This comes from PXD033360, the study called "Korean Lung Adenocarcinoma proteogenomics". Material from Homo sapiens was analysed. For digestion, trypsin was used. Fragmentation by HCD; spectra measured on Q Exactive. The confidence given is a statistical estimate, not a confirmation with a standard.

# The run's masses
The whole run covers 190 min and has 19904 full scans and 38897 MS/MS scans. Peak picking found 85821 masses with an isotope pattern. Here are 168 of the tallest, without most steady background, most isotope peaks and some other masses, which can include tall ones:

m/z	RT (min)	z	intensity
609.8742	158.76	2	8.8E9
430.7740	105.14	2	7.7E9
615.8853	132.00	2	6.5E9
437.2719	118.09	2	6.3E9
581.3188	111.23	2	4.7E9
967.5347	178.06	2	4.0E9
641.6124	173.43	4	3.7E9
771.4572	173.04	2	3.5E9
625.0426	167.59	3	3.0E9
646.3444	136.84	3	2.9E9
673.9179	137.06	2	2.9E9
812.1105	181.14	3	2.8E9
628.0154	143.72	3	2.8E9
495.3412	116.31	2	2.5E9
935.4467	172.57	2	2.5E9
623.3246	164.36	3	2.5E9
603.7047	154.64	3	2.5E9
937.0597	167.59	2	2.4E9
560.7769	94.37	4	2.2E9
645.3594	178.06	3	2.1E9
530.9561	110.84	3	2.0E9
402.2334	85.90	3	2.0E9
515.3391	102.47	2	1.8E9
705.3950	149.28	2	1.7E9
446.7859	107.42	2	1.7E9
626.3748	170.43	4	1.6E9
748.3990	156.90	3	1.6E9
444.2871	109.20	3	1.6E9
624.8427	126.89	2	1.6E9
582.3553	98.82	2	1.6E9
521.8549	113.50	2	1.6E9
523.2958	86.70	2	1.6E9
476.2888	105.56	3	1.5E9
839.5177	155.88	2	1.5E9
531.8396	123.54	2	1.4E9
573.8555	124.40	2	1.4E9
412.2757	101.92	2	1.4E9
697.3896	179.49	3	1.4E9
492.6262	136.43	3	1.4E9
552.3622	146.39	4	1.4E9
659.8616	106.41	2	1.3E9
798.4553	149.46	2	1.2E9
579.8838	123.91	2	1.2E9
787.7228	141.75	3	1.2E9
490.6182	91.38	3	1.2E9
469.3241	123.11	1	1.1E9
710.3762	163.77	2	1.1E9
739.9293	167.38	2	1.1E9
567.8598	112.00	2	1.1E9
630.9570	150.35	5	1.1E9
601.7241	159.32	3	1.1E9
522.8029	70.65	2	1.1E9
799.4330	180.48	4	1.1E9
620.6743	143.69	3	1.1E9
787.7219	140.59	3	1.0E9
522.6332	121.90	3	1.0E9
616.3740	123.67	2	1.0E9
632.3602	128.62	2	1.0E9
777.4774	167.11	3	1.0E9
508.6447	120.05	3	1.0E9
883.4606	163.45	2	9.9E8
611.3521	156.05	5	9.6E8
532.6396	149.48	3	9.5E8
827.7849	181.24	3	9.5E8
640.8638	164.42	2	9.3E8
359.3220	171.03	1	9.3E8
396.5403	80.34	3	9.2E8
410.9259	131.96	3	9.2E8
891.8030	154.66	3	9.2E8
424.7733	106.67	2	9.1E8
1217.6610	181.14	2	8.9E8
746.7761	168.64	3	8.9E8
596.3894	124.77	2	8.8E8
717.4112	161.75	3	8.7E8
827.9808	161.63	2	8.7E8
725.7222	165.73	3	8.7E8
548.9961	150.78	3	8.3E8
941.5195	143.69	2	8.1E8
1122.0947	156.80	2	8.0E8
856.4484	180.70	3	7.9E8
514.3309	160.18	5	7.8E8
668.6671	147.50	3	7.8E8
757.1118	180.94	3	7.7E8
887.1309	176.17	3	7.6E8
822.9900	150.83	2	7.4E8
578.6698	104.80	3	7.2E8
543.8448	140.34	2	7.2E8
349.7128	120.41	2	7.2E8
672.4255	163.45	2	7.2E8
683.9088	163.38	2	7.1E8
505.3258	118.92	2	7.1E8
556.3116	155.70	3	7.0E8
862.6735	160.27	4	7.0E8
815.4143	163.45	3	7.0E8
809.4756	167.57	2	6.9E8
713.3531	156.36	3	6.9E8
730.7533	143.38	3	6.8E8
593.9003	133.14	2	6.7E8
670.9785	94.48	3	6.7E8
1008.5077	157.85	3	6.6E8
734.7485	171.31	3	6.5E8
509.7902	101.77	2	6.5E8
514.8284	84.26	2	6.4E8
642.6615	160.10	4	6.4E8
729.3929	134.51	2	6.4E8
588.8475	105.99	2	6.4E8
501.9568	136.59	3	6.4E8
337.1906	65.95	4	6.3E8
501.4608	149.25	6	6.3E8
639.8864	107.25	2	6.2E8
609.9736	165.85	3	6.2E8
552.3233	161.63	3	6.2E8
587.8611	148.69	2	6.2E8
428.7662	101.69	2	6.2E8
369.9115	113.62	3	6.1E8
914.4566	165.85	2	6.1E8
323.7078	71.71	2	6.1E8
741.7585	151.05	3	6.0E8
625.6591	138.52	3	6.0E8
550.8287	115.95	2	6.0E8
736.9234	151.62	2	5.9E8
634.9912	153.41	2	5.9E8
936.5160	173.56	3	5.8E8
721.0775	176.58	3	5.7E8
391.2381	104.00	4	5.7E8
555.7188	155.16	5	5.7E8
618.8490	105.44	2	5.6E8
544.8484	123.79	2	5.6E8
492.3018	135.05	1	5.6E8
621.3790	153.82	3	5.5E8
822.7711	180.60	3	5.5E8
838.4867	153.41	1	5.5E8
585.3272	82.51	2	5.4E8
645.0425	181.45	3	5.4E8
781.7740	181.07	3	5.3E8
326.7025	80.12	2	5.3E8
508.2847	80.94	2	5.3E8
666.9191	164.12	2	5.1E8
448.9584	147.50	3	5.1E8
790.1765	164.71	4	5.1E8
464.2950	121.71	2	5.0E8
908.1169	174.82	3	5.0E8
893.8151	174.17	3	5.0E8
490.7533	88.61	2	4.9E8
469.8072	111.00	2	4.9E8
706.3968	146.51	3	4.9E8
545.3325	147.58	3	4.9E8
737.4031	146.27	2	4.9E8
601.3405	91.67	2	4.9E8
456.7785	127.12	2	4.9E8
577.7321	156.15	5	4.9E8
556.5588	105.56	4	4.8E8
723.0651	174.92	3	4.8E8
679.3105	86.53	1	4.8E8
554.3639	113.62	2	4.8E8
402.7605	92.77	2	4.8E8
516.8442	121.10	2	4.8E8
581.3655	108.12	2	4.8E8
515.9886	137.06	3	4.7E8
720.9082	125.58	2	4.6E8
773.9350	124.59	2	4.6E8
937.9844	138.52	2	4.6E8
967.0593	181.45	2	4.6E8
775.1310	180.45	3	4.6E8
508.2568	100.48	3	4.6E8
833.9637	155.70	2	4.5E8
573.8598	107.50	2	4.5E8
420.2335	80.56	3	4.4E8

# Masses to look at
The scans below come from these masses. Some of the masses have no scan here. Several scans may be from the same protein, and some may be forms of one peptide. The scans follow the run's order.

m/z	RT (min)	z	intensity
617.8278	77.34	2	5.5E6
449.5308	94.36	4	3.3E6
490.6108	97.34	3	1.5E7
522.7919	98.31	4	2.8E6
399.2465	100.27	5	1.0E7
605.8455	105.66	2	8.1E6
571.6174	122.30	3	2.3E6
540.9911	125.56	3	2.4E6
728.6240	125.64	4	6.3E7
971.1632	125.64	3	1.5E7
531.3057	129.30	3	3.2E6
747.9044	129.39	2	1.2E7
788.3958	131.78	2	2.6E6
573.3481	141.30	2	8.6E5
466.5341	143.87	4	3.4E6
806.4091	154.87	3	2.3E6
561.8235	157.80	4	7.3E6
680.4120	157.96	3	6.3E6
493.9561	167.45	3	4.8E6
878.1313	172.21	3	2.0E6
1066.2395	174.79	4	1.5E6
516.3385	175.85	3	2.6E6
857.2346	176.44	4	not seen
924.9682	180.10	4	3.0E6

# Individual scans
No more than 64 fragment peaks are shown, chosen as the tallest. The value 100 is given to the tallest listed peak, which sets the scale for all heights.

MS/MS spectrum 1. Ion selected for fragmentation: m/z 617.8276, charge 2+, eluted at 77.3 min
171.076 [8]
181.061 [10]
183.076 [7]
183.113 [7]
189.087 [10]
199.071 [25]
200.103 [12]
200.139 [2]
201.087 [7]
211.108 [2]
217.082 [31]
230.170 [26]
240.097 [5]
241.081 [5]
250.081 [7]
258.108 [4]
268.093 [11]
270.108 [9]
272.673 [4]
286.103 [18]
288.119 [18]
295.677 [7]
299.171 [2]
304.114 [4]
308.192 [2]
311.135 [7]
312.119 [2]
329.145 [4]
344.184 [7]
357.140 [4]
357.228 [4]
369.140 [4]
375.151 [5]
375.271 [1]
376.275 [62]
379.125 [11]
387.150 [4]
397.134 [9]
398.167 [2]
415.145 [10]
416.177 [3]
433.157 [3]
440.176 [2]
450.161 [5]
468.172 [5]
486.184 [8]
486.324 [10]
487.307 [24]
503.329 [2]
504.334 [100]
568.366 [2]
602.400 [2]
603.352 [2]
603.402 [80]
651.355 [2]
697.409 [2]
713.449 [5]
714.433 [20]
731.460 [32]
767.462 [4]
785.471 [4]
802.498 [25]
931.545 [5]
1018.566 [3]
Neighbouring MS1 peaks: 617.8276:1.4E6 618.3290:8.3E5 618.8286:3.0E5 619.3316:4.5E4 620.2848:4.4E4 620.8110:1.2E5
Fragment ions: y1 +K(+229.16) = 376.275, y2 +Q = 504.334, y3 +V = 603.402, y4 +Q = 731.460, y5 +A = 802.498, y6 +E = 931.545, y7 +S = 1018.566, b2 +ES = 217.082, b3 +S = 304.114, b4 +E = 433.157, y2-H2O = 486.324, y2-NH3 = 487.307, y4-H2O = 713.449, y4-NH3 = 714.433, y5-NH3 = 785.471, b2-H2O = 199.071, b3-H2O = 286.103, b4-H2O = 415.145, b5-H2O = 486.184, a2 = 189.087, int(EA-H2O) = 183.076, int(AQ) = 200.103, int(EA) = 201.087, int(SEA-H2O) = 270.108, int(SEA) = 288.119, int(AQV) = 299.171, int(EAQ-H2O) = 311.135, int(EAQ) = 329.145, int(SSEA) = 375.151, int(SEAQ) = 416.177, intact tag = 230.170
Assignment: ESSEAQVQK(+229.16)
Certainty: high, 99%

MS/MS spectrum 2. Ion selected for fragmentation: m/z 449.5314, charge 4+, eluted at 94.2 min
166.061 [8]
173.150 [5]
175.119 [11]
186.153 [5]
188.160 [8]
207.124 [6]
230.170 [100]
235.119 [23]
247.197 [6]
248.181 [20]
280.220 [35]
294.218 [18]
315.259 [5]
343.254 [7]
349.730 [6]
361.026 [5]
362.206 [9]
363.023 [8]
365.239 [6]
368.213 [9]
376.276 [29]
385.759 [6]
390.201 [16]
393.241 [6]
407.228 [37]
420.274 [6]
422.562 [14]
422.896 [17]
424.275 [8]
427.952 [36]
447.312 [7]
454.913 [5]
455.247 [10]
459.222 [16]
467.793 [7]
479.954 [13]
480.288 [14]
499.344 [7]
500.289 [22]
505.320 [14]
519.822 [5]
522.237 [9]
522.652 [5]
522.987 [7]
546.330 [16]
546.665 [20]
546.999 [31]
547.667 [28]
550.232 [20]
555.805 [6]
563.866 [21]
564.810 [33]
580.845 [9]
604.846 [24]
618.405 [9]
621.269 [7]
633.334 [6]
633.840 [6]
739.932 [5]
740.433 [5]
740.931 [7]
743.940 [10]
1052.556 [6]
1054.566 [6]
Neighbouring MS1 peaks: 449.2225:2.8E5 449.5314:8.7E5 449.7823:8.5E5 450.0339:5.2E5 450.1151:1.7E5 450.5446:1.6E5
Fragment ions: y1 +K(+229.16) = 376.276, y2 +E = 505.320, y3 +L = 618.405, y8²⁺ = 604.846, b1²⁺ +(+229.16)-K(+229.16) = 294.218, b3²⁺ +PY = 424.275, b4²⁺ +S = 467.793, b6³⁺ +SR = 393.241, b6-NH3²⁺ = 580.845, intact tag = 230.170
Assignment: (+229.16)-K(+229.16)PYSSRLEK(+229.16)
Certainty: fairly high, 90%

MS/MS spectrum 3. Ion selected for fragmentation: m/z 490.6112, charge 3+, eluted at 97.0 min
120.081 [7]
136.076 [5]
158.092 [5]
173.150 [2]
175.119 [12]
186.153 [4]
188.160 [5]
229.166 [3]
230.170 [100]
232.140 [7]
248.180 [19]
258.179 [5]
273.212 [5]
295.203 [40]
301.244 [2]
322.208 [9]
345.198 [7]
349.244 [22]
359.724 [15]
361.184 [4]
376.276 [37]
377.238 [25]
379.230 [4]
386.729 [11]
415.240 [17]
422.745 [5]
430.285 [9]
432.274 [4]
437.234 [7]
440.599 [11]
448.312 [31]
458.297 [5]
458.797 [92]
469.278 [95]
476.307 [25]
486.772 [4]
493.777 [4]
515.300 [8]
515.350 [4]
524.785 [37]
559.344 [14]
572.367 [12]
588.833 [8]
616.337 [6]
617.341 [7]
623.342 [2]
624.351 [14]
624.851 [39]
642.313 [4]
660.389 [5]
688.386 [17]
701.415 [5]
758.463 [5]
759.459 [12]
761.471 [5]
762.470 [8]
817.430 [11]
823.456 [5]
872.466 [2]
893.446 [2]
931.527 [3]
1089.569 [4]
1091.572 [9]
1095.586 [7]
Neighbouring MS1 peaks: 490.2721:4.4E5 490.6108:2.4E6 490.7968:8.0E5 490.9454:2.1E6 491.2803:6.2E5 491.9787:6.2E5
Fragment ions: y1 +K(+229.16) = 376.276, y3²⁺ +GR = 295.203, y4²⁺ +E = 359.724, b1 +(+229.16)-F = 377.238, b2 +V = 476.307, b3 +M(+15.99) = 623.342, y2-NH3 = 515.350, y2-NH3²⁺ = 258.179, y3-NH3 = 572.367, y4-NH3 = 701.415, y5-H2O²⁺ = 415.240, b2-H2O = 458.297, b3-CH4SO = 559.344, b4-CH4SO = 688.386, b5-CH4SO = 817.430, a1 = 349.244, a2 = 448.312, prec-CH4SO³⁺ = 469.278, imm(F) = 120.081, intact tag = 230.170
Assignment: (+229.16)-FVM(+15.99)EEGRK(+229.16)
Certainty: high, 99%

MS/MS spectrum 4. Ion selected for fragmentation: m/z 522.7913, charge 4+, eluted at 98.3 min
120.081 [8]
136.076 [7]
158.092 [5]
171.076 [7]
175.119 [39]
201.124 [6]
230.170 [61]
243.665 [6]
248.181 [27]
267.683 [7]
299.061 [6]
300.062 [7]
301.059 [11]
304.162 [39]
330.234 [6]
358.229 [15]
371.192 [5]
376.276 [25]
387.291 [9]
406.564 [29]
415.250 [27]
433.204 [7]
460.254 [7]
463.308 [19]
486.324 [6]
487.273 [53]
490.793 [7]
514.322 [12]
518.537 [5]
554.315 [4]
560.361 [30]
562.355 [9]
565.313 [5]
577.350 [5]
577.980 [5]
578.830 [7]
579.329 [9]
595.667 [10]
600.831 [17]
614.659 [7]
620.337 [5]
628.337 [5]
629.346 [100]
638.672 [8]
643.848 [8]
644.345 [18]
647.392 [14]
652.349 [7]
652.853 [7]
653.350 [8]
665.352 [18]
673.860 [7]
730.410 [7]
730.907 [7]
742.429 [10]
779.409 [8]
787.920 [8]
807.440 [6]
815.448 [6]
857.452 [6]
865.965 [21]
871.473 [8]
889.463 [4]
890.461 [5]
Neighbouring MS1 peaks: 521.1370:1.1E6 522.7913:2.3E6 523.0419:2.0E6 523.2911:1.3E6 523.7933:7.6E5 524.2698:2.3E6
Fragment ions: y1 +R = 175.119, y2 +E = 304.162, y3 +E = 433.204, y5²⁺ +K(+229.16)E = 460.254, y8³⁺ +AAR = 406.564, y9²⁺ +E = 673.860, y10²⁺ +I = 730.410, y10³⁺ = 487.273, y11²⁺ +D = 787.920, y13²⁺ +GV = 865.965, b1 +(+229.16)-Q = 358.229, b2 +G = 415.250, b3 +V = 514.322, b4 +D = 629.346, b5 +I = 742.429, b6 +E = 871.473, b12³⁺ = 595.667, y1-NH3 = 158.092, y7-NH3²⁺ = 565.313, y8-NH3²⁺ = 600.831, y9-NH3²⁺ = 665.352, y11-NH3²⁺ = 779.409, y13-NH3²⁺ = 857.452, a1 = 330.234, a3 = 486.324, prec-NH3⁴⁺ = 518.537, intact tag = 230.170, y10²⁺ 13C = 730.907
Assignment: (+229.16)-QGVDIEAARK(+229.16)EEER
Certainty: high, 99%

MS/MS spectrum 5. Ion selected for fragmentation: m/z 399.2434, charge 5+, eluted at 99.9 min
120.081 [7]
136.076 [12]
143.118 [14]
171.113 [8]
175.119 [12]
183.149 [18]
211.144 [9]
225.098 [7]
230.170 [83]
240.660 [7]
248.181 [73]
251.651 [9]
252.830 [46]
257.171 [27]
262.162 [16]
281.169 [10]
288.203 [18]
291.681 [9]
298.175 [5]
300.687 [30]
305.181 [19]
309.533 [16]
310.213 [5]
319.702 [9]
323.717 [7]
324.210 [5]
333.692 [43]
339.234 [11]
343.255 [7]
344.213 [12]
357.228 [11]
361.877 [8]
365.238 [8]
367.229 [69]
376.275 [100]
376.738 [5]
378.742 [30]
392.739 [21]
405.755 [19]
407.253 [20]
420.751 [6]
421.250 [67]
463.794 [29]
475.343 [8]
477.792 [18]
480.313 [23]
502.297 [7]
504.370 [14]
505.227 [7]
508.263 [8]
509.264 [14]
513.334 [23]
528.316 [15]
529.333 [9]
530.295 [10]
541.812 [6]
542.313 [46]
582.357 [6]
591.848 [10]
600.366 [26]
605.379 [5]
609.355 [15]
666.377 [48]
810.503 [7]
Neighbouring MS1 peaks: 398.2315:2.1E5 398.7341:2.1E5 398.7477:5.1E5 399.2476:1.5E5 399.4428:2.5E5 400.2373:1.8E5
Fragment ions: y1 +K(+229.16) = 376.275, b1 +(+229.16)-H = 367.229, b2 +L = 480.313, b2²⁺ = 240.660, b3 +E = 609.355, b3²⁺ = 305.181, a1 = 339.234, imm(F) = 120.081, intact tag = 230.170
Assignment: (+229.16)-HLEFM(+15.99)NQLK(+229.16)K(+229.16) with an M+1 precursor
Certainty: fairly high, 90%

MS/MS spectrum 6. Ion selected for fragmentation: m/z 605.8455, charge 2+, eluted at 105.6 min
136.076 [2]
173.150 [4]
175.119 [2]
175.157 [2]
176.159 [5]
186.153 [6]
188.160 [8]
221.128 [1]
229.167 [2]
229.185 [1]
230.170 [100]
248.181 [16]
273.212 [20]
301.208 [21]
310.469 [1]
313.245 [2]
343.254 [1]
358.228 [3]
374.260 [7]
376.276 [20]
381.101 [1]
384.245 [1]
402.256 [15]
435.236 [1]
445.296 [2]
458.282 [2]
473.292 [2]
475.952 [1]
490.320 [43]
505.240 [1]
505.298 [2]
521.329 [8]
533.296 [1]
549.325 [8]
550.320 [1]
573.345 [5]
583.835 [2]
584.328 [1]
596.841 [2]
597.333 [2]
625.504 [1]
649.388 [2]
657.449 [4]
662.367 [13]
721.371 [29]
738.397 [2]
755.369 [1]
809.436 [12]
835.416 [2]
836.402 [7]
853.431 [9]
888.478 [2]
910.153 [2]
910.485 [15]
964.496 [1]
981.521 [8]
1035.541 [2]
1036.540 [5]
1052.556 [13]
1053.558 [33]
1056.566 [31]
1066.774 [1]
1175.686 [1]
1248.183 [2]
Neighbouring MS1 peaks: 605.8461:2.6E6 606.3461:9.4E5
Fragment ions: y1 +K(+229.16) = 376.276, y2 +N = 490.320, y4 +GD = 662.367, y5 +F = 809.436, y6 +T = 910.485, b1 +(+229.16)-A = 301.208, b2 +T = 402.256, b3 +F = 549.325, b5 +GD = 721.371, b6 +N = 835.416, y2-NH3 = 473.292, b2-H2O = 384.245, a1 = 273.212, a2 = 374.260, a3 = 521.329, prec-H2O²⁺ = 596.841, prec-NH3²⁺ = 597.333, intact tag = 230.170
Assignment: (+229.16)-ATFGDNK(+229.16)
Certainty: high, 98%

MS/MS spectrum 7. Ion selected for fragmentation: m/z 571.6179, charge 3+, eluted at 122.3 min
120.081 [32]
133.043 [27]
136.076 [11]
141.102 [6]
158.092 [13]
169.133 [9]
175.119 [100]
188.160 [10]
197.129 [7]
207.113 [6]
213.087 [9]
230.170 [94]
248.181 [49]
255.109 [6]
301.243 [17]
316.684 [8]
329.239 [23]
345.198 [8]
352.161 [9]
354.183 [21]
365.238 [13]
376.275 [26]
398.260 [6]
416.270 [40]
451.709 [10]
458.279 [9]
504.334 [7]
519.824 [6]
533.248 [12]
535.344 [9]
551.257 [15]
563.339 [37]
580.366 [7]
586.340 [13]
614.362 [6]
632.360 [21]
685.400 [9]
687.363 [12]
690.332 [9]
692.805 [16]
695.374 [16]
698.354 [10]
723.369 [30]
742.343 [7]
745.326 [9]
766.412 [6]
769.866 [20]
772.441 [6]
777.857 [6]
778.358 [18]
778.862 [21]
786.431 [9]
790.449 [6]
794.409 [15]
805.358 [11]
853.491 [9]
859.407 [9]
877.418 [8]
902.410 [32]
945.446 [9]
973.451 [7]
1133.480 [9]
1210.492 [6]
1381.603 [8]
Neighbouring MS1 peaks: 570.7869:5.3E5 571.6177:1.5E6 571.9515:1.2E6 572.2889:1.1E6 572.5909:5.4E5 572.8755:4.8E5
Fragment ions: y1 +R = 175.119, y4 +NFD = 551.257, y5²⁺ +R = 354.183, y11²⁺ = 692.805, b1 +(+229.16)-V = 329.239, b2 +S = 416.270, b3 +F = 563.339, b4 +C(+57.02) = 723.369, b5 +A = 794.409, b11²⁺ = 769.866, y1-NH3 = 158.092, y4-H2O = 533.248, y5-NH3 = 690.332, y6-NH3 = 805.358, y7-NH3 = 902.410, y7-NH3²⁺ = 451.709, y8-NH3 = 973.451, y9-NH3 = 1133.480, b2-H2O = 398.260, a1 = 301.243, a3 = 535.344, a4 = 695.374, a5 = 766.412, int(PD) = 213.087, int(PDRNFD) = 745.326, imm(F) = 120.081, imm(C(cam)) = 133.043, intact tag = 230.170
Assignment: (+229.16)-VSFC(+57.02)APDRNFDR
Certainty: high, 99%

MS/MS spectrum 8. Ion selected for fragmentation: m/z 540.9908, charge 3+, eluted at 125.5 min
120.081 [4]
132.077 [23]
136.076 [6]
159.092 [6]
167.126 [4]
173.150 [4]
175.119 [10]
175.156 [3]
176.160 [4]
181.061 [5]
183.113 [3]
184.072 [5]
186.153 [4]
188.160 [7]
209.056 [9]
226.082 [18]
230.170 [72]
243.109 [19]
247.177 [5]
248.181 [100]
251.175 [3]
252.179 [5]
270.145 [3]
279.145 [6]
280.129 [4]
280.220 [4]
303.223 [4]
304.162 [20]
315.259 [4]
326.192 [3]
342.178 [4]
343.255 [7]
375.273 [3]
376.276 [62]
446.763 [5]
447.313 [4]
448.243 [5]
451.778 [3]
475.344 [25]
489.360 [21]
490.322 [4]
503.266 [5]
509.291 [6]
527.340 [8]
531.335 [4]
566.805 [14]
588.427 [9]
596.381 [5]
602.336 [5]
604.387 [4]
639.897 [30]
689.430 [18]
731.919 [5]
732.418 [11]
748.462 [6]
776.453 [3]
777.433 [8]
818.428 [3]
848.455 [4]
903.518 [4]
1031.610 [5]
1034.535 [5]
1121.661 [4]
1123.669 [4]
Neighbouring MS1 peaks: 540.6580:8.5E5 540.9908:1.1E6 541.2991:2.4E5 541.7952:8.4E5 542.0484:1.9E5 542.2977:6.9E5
Fragment ions: y1 +K(+229.16) = 376.276, y2 +L = 489.360, y3 +D = 604.387, y5 +ED = 848.455, y6 +W = 1034.535, b3²⁺ +(+229.16)-K(+229.16)WE = 451.778, b4²⁺ +D = 509.291, b5²⁺ +D = 566.805, imm(W) = 159.092, intact tag = 230.170
Assignment: (+229.16)-K(+229.16)WEDDLK(+229.16)
Certainty: high, 99%

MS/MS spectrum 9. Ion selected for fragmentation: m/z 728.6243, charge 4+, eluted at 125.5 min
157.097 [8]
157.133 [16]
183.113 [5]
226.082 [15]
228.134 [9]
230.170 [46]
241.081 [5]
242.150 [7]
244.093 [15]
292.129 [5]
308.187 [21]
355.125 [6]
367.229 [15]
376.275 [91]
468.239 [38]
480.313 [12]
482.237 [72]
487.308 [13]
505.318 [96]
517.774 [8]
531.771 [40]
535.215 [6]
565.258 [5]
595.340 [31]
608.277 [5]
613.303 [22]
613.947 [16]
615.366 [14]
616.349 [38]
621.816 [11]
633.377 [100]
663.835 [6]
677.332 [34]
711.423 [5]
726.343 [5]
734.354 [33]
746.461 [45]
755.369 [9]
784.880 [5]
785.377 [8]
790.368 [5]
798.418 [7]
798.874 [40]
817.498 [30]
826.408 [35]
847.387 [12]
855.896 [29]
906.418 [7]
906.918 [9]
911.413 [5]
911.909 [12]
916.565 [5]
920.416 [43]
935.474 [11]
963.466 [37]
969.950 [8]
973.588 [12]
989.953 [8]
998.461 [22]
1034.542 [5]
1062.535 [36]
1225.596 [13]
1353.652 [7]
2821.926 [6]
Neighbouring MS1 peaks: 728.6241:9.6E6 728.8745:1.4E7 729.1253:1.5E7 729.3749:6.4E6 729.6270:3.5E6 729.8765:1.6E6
Fragment ions: y1 +K(+229.16) = 376.275, y2 +E = 505.318, y3 +Q = 633.377, y4 +I = 746.461, y5 +A = 817.498, y6 +V = 916.565, y7 +G = 973.588, b1 +(+229.16)-H = 367.229, b2 +I = 480.313, b3 +D = 595.340, b4 +C(+57.02) = 755.369, b5 +A = 826.408, b6 +H = 963.466, b6²⁺ = 482.237, b7 +V = 1062.535, b7²⁺ = 531.771, b8 +Y = 1225.596, b8²⁺ = 613.303, b9 +Q = 1353.652, b9²⁺ = 677.332, b10²⁺ +N = 734.354, b11²⁺ +E = 798.874, b12²⁺ +N = 855.896, b13²⁺ +E = 920.416, b13³⁺ = 613.947, b14²⁺ +V = 969.950, b15²⁺ +G = 998.461, y2-H2O = 487.308, y3-H2O = 615.366, y3-NH3 = 616.349, y3-H2O²⁺ = 308.187, y16-H2O²⁺ = 1034.542, b11-NH3²⁺ = 790.368, b12-NH3²⁺ = 847.387, b13-H2O²⁺ = 911.413, b13-NH3²⁺ = 911.909, b15-NH3²⁺ = 989.953, a5 = 798.418, a6 = 935.474, int(VG) = 157.097, int(NE-H2O) = 226.082, int(GVA) = 228.134, int(IQ) = 242.150, int(NE) = 244.093, int(YQ) = 292.129, int(YQNE) = 535.215, intact tag = 230.170
Assignment: (+229.16)-HIDC(+57.02)AHVYQNENEVGVAIQEK(+229.16)
Certainty: high, 99%

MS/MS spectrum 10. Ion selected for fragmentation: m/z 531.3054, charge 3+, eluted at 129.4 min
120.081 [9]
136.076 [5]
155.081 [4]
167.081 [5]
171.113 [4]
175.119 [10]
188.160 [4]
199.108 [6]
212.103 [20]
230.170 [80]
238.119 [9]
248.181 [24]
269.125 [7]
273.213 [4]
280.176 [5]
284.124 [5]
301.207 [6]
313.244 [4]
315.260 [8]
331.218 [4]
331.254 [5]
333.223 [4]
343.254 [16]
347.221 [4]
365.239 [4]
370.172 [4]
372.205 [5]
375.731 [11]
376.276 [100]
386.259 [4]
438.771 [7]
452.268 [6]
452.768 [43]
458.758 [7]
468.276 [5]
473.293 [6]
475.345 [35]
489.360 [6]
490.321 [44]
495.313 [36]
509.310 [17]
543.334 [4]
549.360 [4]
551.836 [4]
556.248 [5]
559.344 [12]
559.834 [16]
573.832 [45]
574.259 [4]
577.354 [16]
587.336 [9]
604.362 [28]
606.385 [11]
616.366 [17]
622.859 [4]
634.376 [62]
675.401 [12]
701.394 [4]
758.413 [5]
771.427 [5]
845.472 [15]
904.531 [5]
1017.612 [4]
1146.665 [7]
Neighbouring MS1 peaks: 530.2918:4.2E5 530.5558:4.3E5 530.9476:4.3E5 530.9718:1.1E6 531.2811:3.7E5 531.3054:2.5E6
Fragment ions: y1 +K(+229.16) = 376.276, y3 +NN = 604.362, y4 +A = 675.401, b1 +(+229.16)-L = 343.254, b2 +F = 490.321, b3 +S = 577.354, b4 +G = 634.376, b6 +PN = 845.472, y2-NH3 = 473.293, y3-NH3 = 587.336, b3-H2O = 559.344, b4-H2O = 616.366, a1 = 315.260, a3 = 549.360, a4 = 606.385, int(GP) = 155.081, int(PN) = 212.103, int(GPN) = 269.125, imm(F) = 120.081, intact tag = 230.170
Assignment: (+229.16)-LFSGPNAANNK(+229.16) with an M+1 precursor
Certainty: high, 99%

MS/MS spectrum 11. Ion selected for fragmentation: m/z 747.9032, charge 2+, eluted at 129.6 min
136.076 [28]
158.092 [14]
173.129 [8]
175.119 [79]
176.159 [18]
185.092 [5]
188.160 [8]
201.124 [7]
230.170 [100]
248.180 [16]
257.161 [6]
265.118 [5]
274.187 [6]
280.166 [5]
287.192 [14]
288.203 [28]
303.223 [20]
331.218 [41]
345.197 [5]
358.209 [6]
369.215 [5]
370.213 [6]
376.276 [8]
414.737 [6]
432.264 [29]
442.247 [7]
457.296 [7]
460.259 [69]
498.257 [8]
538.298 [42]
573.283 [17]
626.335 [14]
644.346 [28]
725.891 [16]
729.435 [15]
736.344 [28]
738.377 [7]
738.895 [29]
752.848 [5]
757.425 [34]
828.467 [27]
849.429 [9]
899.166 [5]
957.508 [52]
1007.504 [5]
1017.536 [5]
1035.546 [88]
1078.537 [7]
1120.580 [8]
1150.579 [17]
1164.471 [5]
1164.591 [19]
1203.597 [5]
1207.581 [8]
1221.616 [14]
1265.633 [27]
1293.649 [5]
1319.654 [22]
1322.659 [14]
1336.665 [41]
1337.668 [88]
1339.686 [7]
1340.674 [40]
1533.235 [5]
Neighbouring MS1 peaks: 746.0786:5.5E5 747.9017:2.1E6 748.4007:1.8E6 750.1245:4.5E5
Fragment ions: y1 +R = 175.119, y2 +V = 274.187, y4 +YT = 538.298, y6 +AE = 738.377, y9 +PSI = 1035.546, y10 +E = 1164.591, b1 +(+229.16)-T = 331.218, b2 +E = 460.259, b4 +PS = 644.346, b5 +I = 757.425, b6 +A = 828.467, b7 +E = 957.508, b8 +Y = 1120.580, b9 +T = 1221.616, y1-NH3 = 158.092, y2-NH3 = 257.161, y3-NH3 = 358.209, y9-H2O = 1017.536, b2-H2O = 442.247, b4-H2O = 626.335, a1 = 303.223, a2 = 432.264, a5 = 729.435, prec-H2O²⁺ = 738.895, int(SI-CO) = 173.129, int(PS) = 185.092, int(SI) = 201.124, int(YT) = 265.118, int(PSIA) = 369.215, int(PSIAE) = 498.257, imm(Y) = 136.076, intact tag = 230.170
Assignment: (+229.16)-TEPSIAEYTVR
Certainty: high, 99%

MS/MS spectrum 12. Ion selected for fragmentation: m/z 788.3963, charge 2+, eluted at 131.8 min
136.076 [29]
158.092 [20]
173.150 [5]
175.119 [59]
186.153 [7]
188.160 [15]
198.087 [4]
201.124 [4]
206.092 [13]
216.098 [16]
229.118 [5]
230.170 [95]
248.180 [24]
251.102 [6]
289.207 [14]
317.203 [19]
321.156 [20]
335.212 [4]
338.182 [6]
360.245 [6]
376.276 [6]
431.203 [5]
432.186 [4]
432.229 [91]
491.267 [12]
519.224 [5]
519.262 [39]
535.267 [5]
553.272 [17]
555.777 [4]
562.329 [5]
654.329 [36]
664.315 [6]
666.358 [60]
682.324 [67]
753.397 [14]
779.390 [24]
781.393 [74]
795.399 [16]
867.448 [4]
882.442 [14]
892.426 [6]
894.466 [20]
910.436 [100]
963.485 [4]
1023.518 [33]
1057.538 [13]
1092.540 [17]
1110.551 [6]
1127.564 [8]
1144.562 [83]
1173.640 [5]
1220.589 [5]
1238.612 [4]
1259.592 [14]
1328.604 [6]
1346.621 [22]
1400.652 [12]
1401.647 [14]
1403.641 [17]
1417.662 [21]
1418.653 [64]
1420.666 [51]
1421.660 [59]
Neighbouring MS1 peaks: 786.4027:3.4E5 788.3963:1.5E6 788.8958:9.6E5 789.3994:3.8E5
Fragment ions: y1 +R = 175.119, y2 +Y = 338.182, y4 +SQ = 553.272, y5 +L = 666.358, y6 +E = 795.399, y7 +V = 894.466, y8 +Y = 1057.538, y9 +S = 1144.562, y10 +D = 1259.592, b1 +(+229.16)-S = 317.203, b2 +D = 432.229, b3 +S = 519.262, b4 +Y = 682.324, b5 +V = 781.393, b6 +E = 910.436, b7 +L = 1023.518, b8 +S = 1110.551, b9 +Q = 1238.612, y1-NH3 = 158.092, y2-NH3 = 321.156, y4-H2O = 535.267, b4-H2O = 664.315, b6-H2O = 892.426, b8-H2O = 1092.540, b9-H2O = 1220.589, a1 = 289.207, a3 = 491.267, a4 = 654.329, a5 = 753.397, a6 = 882.442, prec-H2O²⁺ = 779.390, int(SQ-H2O) = 198.087, int(LS) = 201.124, int(SQ) = 216.098, int(VE) = 229.118, int(SY) = 251.102, imm(Y) = 136.076, intact tag = 230.170
Assignment: (+229.16)-SDSYVELSQYR
Certainty: high, 99%

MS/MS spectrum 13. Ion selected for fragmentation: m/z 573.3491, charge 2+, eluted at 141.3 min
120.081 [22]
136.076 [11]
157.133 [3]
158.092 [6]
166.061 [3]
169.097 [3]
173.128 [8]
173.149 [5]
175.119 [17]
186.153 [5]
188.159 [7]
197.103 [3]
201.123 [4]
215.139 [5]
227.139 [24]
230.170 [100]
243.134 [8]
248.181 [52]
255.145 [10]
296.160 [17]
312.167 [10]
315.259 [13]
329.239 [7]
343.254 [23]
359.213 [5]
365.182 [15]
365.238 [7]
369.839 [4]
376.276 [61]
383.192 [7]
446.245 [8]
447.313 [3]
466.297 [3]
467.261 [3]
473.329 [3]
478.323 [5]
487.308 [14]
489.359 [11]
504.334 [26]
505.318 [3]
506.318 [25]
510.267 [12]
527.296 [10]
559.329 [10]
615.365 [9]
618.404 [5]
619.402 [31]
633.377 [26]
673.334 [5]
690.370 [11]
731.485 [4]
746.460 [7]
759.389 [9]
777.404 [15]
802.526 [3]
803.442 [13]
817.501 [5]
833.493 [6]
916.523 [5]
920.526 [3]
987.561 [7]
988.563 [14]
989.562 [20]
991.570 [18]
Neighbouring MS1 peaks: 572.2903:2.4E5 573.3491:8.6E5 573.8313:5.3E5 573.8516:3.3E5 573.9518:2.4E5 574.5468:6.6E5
Fragment ions: y1 +R = 175.119, y5 = 527.296, y7 +YL = 803.442, b1 +(+229.16)-L = 343.254, b2 +Y = 506.318, b3 +L = 619.402, b5 +PT = 817.501, y1-NH3 = 158.092, y2-NH3 = 255.145, y3-NH3 = 312.167, y5-NH3 = 510.267, a1 = 315.259, a2 = 478.323, imm(Y) = 136.076, intact tag = 230.170
Assignment: (+229.16)-LYLPTGPR
Certainty: fairly high, 95%

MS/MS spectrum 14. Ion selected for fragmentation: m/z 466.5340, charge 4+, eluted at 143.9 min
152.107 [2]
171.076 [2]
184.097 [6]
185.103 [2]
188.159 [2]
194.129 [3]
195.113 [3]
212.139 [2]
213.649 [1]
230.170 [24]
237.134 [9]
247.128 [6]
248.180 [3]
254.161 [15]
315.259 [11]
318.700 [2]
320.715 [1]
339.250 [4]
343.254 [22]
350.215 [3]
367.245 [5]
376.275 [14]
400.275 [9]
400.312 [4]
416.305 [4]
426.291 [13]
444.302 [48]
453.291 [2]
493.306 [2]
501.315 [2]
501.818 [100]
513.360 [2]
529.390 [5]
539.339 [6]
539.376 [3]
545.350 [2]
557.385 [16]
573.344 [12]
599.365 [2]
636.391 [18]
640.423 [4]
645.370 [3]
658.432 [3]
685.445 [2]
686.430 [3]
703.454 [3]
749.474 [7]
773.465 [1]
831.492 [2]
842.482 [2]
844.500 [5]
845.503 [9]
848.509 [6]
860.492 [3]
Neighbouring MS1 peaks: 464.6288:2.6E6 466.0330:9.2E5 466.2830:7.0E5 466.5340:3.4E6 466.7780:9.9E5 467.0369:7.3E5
Fragment ions: y1 +K(+229.16) = 376.275, y2 +Y = 539.339, y3 +P = 636.391, y3²⁺ = 318.700, y4 +L = 749.474, y5²⁺ +R = 453.291, y6²⁺ +P = 501.818, b1 +(+229.16)-I = 343.254, b2 +T = 444.302, b3 +L = 557.385, b4 +T = 658.432, b6 +SD = 860.492, y6-NH3²⁺ = 493.306, b2-H2O = 426.291, b3-H2O = 539.376, b4-H2O = 640.423, b6-H2O = 842.482, a1 = 315.259, a2 = 416.305, a3 = 529.390, int(PR) = 254.161, int(PRL) = 367.245, intact tag = 230.170
Assignment: (+229.16)-ITLTSDPRLPYK(+229.16) with an M+1 precursor
Certainty: high, 99%

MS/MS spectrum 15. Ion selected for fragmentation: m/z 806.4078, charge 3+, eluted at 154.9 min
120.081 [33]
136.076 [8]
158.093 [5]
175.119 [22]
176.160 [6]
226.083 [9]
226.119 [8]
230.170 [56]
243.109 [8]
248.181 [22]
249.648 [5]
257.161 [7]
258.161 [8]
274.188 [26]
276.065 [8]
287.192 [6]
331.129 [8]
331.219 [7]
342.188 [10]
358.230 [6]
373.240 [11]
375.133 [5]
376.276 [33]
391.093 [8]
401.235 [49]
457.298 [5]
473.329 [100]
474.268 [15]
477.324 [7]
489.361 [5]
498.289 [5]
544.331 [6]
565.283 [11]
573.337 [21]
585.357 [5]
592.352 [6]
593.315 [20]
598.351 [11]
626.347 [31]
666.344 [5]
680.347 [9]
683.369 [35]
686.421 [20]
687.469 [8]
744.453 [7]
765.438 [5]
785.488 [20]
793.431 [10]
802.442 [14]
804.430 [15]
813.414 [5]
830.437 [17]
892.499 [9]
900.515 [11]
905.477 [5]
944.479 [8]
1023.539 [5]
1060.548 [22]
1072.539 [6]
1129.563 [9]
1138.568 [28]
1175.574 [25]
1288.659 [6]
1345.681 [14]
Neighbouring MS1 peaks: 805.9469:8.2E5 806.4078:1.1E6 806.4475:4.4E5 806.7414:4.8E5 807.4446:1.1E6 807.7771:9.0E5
Fragment ions: y1 +R = 175.119, y2 +V = 274.188, y4 +AE = 474.268, y5 +V = 573.337, y6 +I = 686.421, y7 +V = 785.488, y8 +D = 900.515, y9 +C(+57.02) = 1060.548, y10 +D = 1175.574, y11 +L = 1288.659, y12 +G = 1345.681, b1 +(+229.16)-G = 287.192, b2 +N = 401.235, b3 +P = 498.289, b4 +Q = 626.347, b5 +G = 683.369, b6 +F = 830.437, b7 +N = 944.479, b8 +Q = 1072.539, b9 +G = 1129.563, y1-NH3 = 158.093, y2-NH3 = 257.161, b5-NH3 = 666.344, b6-NH3 = 813.414, a2 = 373.240, a4 = 598.351, a6 = 802.442, int(PQ) = 226.119, int(NQ) = 243.109, int(DC(+57.02)) = 276.065, int(C(+57.02)DV) = 375.133, int(DC(+57.02)D) = 391.093, imm(F) = 120.081, intact tag = 230.170
Assignment: (+229.16)-GNPQGFNQGLDC(+57.02)DVIVAEVR
Certainty: high, 99%

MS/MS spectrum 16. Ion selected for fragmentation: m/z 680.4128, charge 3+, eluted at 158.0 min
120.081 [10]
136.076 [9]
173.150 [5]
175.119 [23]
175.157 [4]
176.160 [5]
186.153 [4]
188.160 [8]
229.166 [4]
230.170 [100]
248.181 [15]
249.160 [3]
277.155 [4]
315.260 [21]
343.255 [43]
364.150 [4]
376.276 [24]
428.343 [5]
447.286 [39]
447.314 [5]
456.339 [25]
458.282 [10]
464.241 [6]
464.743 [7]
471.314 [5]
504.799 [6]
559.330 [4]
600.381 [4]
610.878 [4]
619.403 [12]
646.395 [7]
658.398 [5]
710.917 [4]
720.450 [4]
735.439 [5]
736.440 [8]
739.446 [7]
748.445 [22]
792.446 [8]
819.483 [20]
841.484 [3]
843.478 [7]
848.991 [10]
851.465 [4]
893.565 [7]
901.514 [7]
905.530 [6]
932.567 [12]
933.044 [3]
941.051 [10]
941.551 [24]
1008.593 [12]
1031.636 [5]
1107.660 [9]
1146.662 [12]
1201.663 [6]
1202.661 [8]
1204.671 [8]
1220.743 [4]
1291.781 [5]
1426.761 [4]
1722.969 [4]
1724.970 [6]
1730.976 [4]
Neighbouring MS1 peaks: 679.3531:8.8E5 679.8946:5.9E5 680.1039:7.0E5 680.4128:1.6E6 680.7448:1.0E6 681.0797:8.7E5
Fragment ions: y1 +K(+229.16) = 376.276, y3 +C(+57.02)K(+229.16) = 893.565, y3²⁺ = 447.286, y4 +D = 1008.593, y4²⁺ = 504.799, y5 +V = 1107.660, y6 +L = 1220.743, y6²⁺ = 610.878, y7 +A = 1291.781, y7²⁺ = 646.395, y8²⁺ +E = 710.917, y9²⁺ +Y = 792.446, y10²⁺ +L = 848.991, b1 +(+229.16)-L = 343.255, b2 +L = 456.339, b3 +Y = 619.403, b4 +E = 748.445, b5 +A = 819.483, b6 +L = 932.567, b7 +V = 1031.636, b8 +D = 1146.662, a1 = 315.260, a2 = 428.343, a4 = 720.450, int(LY-CO) = 249.160, int(LY) = 277.155, int(YEA) = 364.150, imm(Y) = 136.076, intact tag = 230.170
Assignment: (+229.16)-LLYEALVDC(+57.02)K(+229.16)K(+229.16)
Certainty: high, 99%
Another precursor seems to contribute: (+229.16)-LDTVQGILDR (2+), giving y1 = 175.119, b2 = 458.282, b3 = 559.330, b4 = 658.398, b6 = 843.478, y8 = 901.514

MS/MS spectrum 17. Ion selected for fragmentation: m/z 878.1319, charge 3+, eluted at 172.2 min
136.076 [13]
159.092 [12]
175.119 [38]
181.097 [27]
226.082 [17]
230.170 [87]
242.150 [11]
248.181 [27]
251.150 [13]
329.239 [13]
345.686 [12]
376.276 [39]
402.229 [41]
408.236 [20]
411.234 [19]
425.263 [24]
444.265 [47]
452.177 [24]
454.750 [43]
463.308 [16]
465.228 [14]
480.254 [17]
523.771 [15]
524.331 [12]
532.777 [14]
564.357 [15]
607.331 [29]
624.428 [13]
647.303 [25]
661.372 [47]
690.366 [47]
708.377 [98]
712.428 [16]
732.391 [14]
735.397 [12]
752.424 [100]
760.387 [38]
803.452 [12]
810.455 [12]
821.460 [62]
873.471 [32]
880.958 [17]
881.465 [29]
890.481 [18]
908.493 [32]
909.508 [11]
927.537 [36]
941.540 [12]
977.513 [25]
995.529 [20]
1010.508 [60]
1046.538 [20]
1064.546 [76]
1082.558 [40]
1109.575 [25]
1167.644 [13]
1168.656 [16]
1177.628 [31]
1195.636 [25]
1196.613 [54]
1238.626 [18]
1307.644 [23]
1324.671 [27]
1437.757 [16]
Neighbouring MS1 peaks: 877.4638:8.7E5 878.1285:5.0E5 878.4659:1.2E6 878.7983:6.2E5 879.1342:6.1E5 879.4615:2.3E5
Fragment ions: y1 +R = 175.119, y3 +HL = 425.263, y4 +V = 524.331, y6 +PM = 752.424, y7 +E = 881.465, y8 +E = 1010.508, y9 +V = 1109.575, y10 +S = 1196.613, y11 +Q = 1324.671, y12 +L = 1437.757, b1 +(+229.16)-V = 329.239, b2 +D = 444.265, b3 +Y = 607.331, b4 +T = 708.377, b5 +L = 821.460, b6 +S = 908.493, b7 +S = 995.529, b8 +S = 1082.558, b9 +L = 1195.636, y3-NH3 = 408.236, y6-NH3 = 735.397, y11-NH3 = 1307.644, b4-H2O = 690.366, b5-H2O = 803.452, b6-H2O = 890.481, b7-H2O = 977.513, b8-H2O = 1064.546, b9-H2O = 1177.628, a9 = 1167.644, int(LQ) = 242.150, int(HL) = 251.150, int(PMVH) = 465.228, imm(Y) = 136.076, intact tag = 230.170, a9 13C = 1168.656
Assignment: (+229.16)-VDYTLSSSLLQSVEEPMVHLR
Certainty: high, 99%

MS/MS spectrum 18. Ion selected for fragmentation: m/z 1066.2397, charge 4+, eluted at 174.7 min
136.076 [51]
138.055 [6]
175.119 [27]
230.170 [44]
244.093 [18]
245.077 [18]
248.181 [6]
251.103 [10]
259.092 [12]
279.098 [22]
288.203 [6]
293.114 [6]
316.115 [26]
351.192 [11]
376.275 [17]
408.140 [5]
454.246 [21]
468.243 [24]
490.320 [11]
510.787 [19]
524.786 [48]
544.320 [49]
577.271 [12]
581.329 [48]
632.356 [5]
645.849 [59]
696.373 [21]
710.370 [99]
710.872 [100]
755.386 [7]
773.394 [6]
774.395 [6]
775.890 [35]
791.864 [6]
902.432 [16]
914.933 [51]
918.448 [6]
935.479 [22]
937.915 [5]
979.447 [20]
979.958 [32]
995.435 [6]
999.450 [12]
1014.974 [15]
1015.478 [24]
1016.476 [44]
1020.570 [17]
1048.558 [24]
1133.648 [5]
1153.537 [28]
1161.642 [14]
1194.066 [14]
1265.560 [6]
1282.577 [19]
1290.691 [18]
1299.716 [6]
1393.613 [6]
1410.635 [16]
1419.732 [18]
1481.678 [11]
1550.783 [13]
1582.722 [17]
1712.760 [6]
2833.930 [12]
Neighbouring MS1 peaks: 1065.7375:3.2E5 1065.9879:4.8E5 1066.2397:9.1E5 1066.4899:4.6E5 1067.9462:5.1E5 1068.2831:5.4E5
Fragment ions: y1 +R = 175.119, y2 +I = 288.203, y4 +QQ = 544.320, y6 +ND = 773.394, y7 +E = 902.432, y8 +N = 1016.476, y9 +H = 1153.537, y9²⁺ = 577.271, y10 +E = 1282.577, y11 +Q = 1410.635, y12 +A = 1481.678, y13 +T = 1582.722, y13²⁺ = 791.864, y15²⁺ +YE = 937.915, y16²⁺ +D = 995.435, b4²⁺ = 351.192, b6 +AY = 935.479, b6²⁺ = 468.243, b7 +L = 1048.558, b7²⁺ = 524.786, b8 +I = 1161.642, b8²⁺ = 581.329, b9 +E = 1290.691, b9²⁺ = 645.849, b10 +E = 1419.732, b10²⁺ = 710.370, b11 +M = 1550.783, b11²⁺ = 775.890, b13²⁺ +YD = 914.933, b14²⁺ +E = 979.447, b15²⁺ +A = 1014.974, y8-NH3 = 999.450, y10-NH3 = 1265.560, y11-NH3 = 1393.613, b5-NH3 = 755.386, b6-NH3 = 918.448, a7 = 1020.570, a8 = 1133.648, int(QD) = 244.093, int(DE) = 245.077, int(YD-CO) = 251.103, int(EE) = 259.092, int(YD) = 279.098, int(YE) = 293.114, int(DEA) = 316.115, int(YDE) = 408.140, imm(Y) = 136.076, intact tag = 230.170, b10²⁺ 13C = 710.872, y6 13C = 774.395, b15²⁺ 13C = 1015.478
Assignment: (+229.16)-DRAEAYLIEEMYDEAIQDYETAQEHNENDQQIR with an M+3 precursor
Certainty: high, 98%

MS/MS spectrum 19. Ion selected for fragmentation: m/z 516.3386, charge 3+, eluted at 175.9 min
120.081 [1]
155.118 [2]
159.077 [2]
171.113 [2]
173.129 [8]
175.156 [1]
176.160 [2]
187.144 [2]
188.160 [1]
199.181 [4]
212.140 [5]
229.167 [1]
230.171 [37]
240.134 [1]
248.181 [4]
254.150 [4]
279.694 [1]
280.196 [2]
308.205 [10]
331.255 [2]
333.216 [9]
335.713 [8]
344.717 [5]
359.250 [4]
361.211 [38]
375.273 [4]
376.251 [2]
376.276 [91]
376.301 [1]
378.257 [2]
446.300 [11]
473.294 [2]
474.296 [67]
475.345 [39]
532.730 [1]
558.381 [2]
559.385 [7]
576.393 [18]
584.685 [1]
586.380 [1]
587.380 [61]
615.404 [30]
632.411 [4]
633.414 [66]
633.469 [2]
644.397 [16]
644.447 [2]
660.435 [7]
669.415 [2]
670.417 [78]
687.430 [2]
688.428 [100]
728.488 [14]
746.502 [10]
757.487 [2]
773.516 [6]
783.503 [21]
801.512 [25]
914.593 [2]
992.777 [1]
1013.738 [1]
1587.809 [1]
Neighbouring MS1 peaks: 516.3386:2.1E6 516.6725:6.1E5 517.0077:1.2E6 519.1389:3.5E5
Fragment ions: y1 +K(+229.16) = 376.276, y2 +V = 475.345, y3 +T = 576.393, y4 +G = 633.414, y5 +L = 746.502, b1 +(+229.16)-M = 361.211, b2 +L = 474.296, b3 +I = 587.380, b4 +T = 688.428, b5 +I = 801.512, b6 +L = 914.593, y1-NH3 = 359.250, y3-H2O = 558.381, y3-H2O²⁺ = 279.694, y4-H2O = 615.404, y4-H2O²⁺ = 308.205, y5-H2O = 728.488, b4-H2O = 670.417, b5-H2O = 783.503, a1 = 333.216, a2 = 446.300, a3 = 559.385, a4 = 660.435, a5 = 773.516, int(GT) = 159.077, int(LG) = 171.113, intact tag = 230.171
Assignment: (+229.16)-MLITILGTVK(+229.16)
Certainty: high, 99%

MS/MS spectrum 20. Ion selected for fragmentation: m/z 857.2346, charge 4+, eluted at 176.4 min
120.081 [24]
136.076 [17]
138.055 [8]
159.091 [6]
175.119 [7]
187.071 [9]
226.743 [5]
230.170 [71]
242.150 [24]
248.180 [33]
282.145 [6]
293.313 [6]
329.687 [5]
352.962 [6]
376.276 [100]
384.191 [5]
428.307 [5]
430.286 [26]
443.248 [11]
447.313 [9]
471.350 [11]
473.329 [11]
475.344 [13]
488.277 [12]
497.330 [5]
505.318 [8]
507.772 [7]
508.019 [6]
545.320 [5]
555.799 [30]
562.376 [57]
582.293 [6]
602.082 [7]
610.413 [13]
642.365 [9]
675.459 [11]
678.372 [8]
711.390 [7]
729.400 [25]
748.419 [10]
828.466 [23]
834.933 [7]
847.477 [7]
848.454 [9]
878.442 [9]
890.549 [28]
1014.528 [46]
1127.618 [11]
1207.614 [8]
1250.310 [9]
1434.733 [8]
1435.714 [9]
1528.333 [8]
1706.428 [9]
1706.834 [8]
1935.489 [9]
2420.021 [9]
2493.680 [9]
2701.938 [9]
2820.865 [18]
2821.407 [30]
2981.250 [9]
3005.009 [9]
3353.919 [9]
Fragment ions: y1 +K(+229.16) = 376.276, y2 +V = 475.344, y3 +S = 562.376, y4 +I = 675.459, y6 +SQ = 890.549, b2 +(+229.16)-SI = 430.286, b4 +PD = 642.365, b5 +S = 729.400, b6 +V = 828.466, b8 +GE = 1014.528, b9 +L = 1127.618, b5-H2O = 711.390, intact tag = 230.170
Assignment: (+229.16)-SIPDSVGELQVIELNLNQNQISQISVK(+229.16) with an M+2 precursor
Certainty: medium, 80%
Other candidates: other, very low, 20%

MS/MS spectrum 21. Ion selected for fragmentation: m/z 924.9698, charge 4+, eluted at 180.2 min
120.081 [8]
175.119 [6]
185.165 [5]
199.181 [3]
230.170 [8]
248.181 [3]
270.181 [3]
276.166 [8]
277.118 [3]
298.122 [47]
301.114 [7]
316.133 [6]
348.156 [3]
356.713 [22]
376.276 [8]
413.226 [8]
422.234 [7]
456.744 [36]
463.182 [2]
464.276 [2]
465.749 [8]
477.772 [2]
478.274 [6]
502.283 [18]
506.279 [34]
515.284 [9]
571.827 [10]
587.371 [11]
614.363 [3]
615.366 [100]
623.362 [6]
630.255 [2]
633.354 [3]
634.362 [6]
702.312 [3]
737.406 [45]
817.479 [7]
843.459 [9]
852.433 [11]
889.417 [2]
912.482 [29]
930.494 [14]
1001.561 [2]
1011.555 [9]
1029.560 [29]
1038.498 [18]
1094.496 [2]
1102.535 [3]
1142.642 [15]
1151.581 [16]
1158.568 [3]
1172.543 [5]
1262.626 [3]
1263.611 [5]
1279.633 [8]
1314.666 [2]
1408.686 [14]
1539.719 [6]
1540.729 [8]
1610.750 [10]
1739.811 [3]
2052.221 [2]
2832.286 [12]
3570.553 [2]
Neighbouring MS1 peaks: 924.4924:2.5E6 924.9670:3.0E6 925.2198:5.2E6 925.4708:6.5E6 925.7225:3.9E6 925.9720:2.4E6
Fragment ions: y1 +R = 175.119, y2 +T = 276.166, y3 +H = 413.226, y5 +PL = 623.362, y7 +GG = 737.406, y8 +D = 852.433, y10 +DA = 1038.498, y11 +L = 1151.581, y12 +Q = 1279.633, y13 +E = 1408.686, y14 +M = 1539.719, y15 +A = 1610.750, y16 +E = 1739.811, b3 +(+229.16)-ASN = 502.283, b4 +L = 615.366, b6 +PM = 843.459, b7 +S = 930.494, b8 +V = 1029.560, b9 +I = 1142.642, b7-H2O = 912.482, b8-H2O = 1011.555, a4 = 587.371, a8 = 1001.561, int(IVG) = 270.181, int(FE) = 277.118, int(PMS-H2O) = 298.122, int(GGAD) = 301.114, int(PMS) = 316.133, int(FEA) = 348.156, int(ADFE) = 463.182, imm(F) = 120.081, intact tag = 230.170, y14 13C = 1540.729
Assignment: (+229.16)-ASNLPMSVIIVGVGGADFEAMEQLDADGGPLHTR
Certainty: high, 99%

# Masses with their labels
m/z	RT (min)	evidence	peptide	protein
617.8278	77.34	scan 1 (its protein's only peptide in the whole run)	ESSEAQVQK(+229.16)	PRRC2C (rests on one peptide)
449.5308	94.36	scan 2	(+229.16)-K(+229.16)PYSSRLEK(+229.16)	PPP1R12A
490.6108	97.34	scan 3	(+229.16)-FVM(+15.99)EEGRK(+229.16)	FBP1
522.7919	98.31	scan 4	(+229.16)-QGVDIEAARK(+229.16)EEER	PPP1R12A
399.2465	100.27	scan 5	(+229.16)-HLEFM(+15.99)NQLK(+229.16)K(+229.16) with an M+1 precursor	KLC1
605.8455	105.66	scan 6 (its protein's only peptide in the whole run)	(+229.16)-ATFGDNK(+229.16)	PREPL (rests on one peptide)
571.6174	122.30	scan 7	(+229.16)-VSFC(+57.02)APDRNFDR	NUMB
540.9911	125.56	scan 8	(+229.16)-K(+229.16)WEDDLK(+229.16)	PPP1R12A
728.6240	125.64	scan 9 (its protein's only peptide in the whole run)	(+229.16)-HIDC(+57.02)AHVYQNENEVGVAIQEK(+229.16)	AKR1B1 (rests on one peptide)
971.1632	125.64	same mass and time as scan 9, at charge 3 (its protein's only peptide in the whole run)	(+229.16)-HIDC(+57.02)AHVYQNENEVGVAIQEK(+229.16)	AKR1B1 (rests on one peptide)
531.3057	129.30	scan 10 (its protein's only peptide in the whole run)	(+229.16)-LFSGPNAANNK(+229.16) with an M+1 precursor	STRBP (rests on one peptide)
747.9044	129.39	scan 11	(+229.16)-TEPSIAEYTVR	DNAJC3
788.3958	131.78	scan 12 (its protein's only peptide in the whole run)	(+229.16)-SDSYVELSQYR	NCBP2 (rests on one peptide)
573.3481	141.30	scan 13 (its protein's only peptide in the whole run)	(+229.16)-LYLPTGPR	CDKN1A (rests on one peptide)
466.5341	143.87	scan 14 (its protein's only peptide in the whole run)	(+229.16)-ITLTSDPRLPYK(+229.16) with an M+1 precursor	UFM1 (rests on one peptide)
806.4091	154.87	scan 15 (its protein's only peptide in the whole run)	(+229.16)-GNPQGFNQGLDC(+57.02)DVIVAEVR	METTL3 (rests on one peptide)
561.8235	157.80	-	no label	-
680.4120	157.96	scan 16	(+229.16)-LLYEALVDC(+57.02)K(+229.16)K(+229.16)	EIF3M
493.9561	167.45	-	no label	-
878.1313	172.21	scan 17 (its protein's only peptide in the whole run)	(+229.16)-VDYTLSSSLLQSVEEPMVHLR	COMMD4 (rests on one peptide)
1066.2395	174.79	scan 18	(+229.16)-DRAEAYLIEEMYDEAIQDYETAQEHNENDQQIR with an M+3 precursor	DNAJC3
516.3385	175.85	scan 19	(+229.16)-MLITILGTVK(+229.16)	LGALS3
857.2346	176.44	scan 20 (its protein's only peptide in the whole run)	(+229.16)-SIPDSVGELQVIELNLNQNQISQISVK(+229.16) with an M+2 precursor (uncertain)	LRRC57, if the peptide is right (rests on one peptide)
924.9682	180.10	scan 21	(+229.16)-ASNLPMSVIIVGVGGADFEAMEQLDADGGPLHTR	CPNE1

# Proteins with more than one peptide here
- Scans 2, 4 and 8: 3 peptides of Protein phosphatase 1 regulatory subunit 12A (PPP1R12A, O14974). These scans cover residues 162-175, 532-538 and 918-926 of its 1030 residues.
- Scans 11 and 18: 2 peptides of DnaJ homolog subfamily C member 3 (DNAJC3, Q13217). These scans cover residues 297-307 and 345-377 of its 504 residues.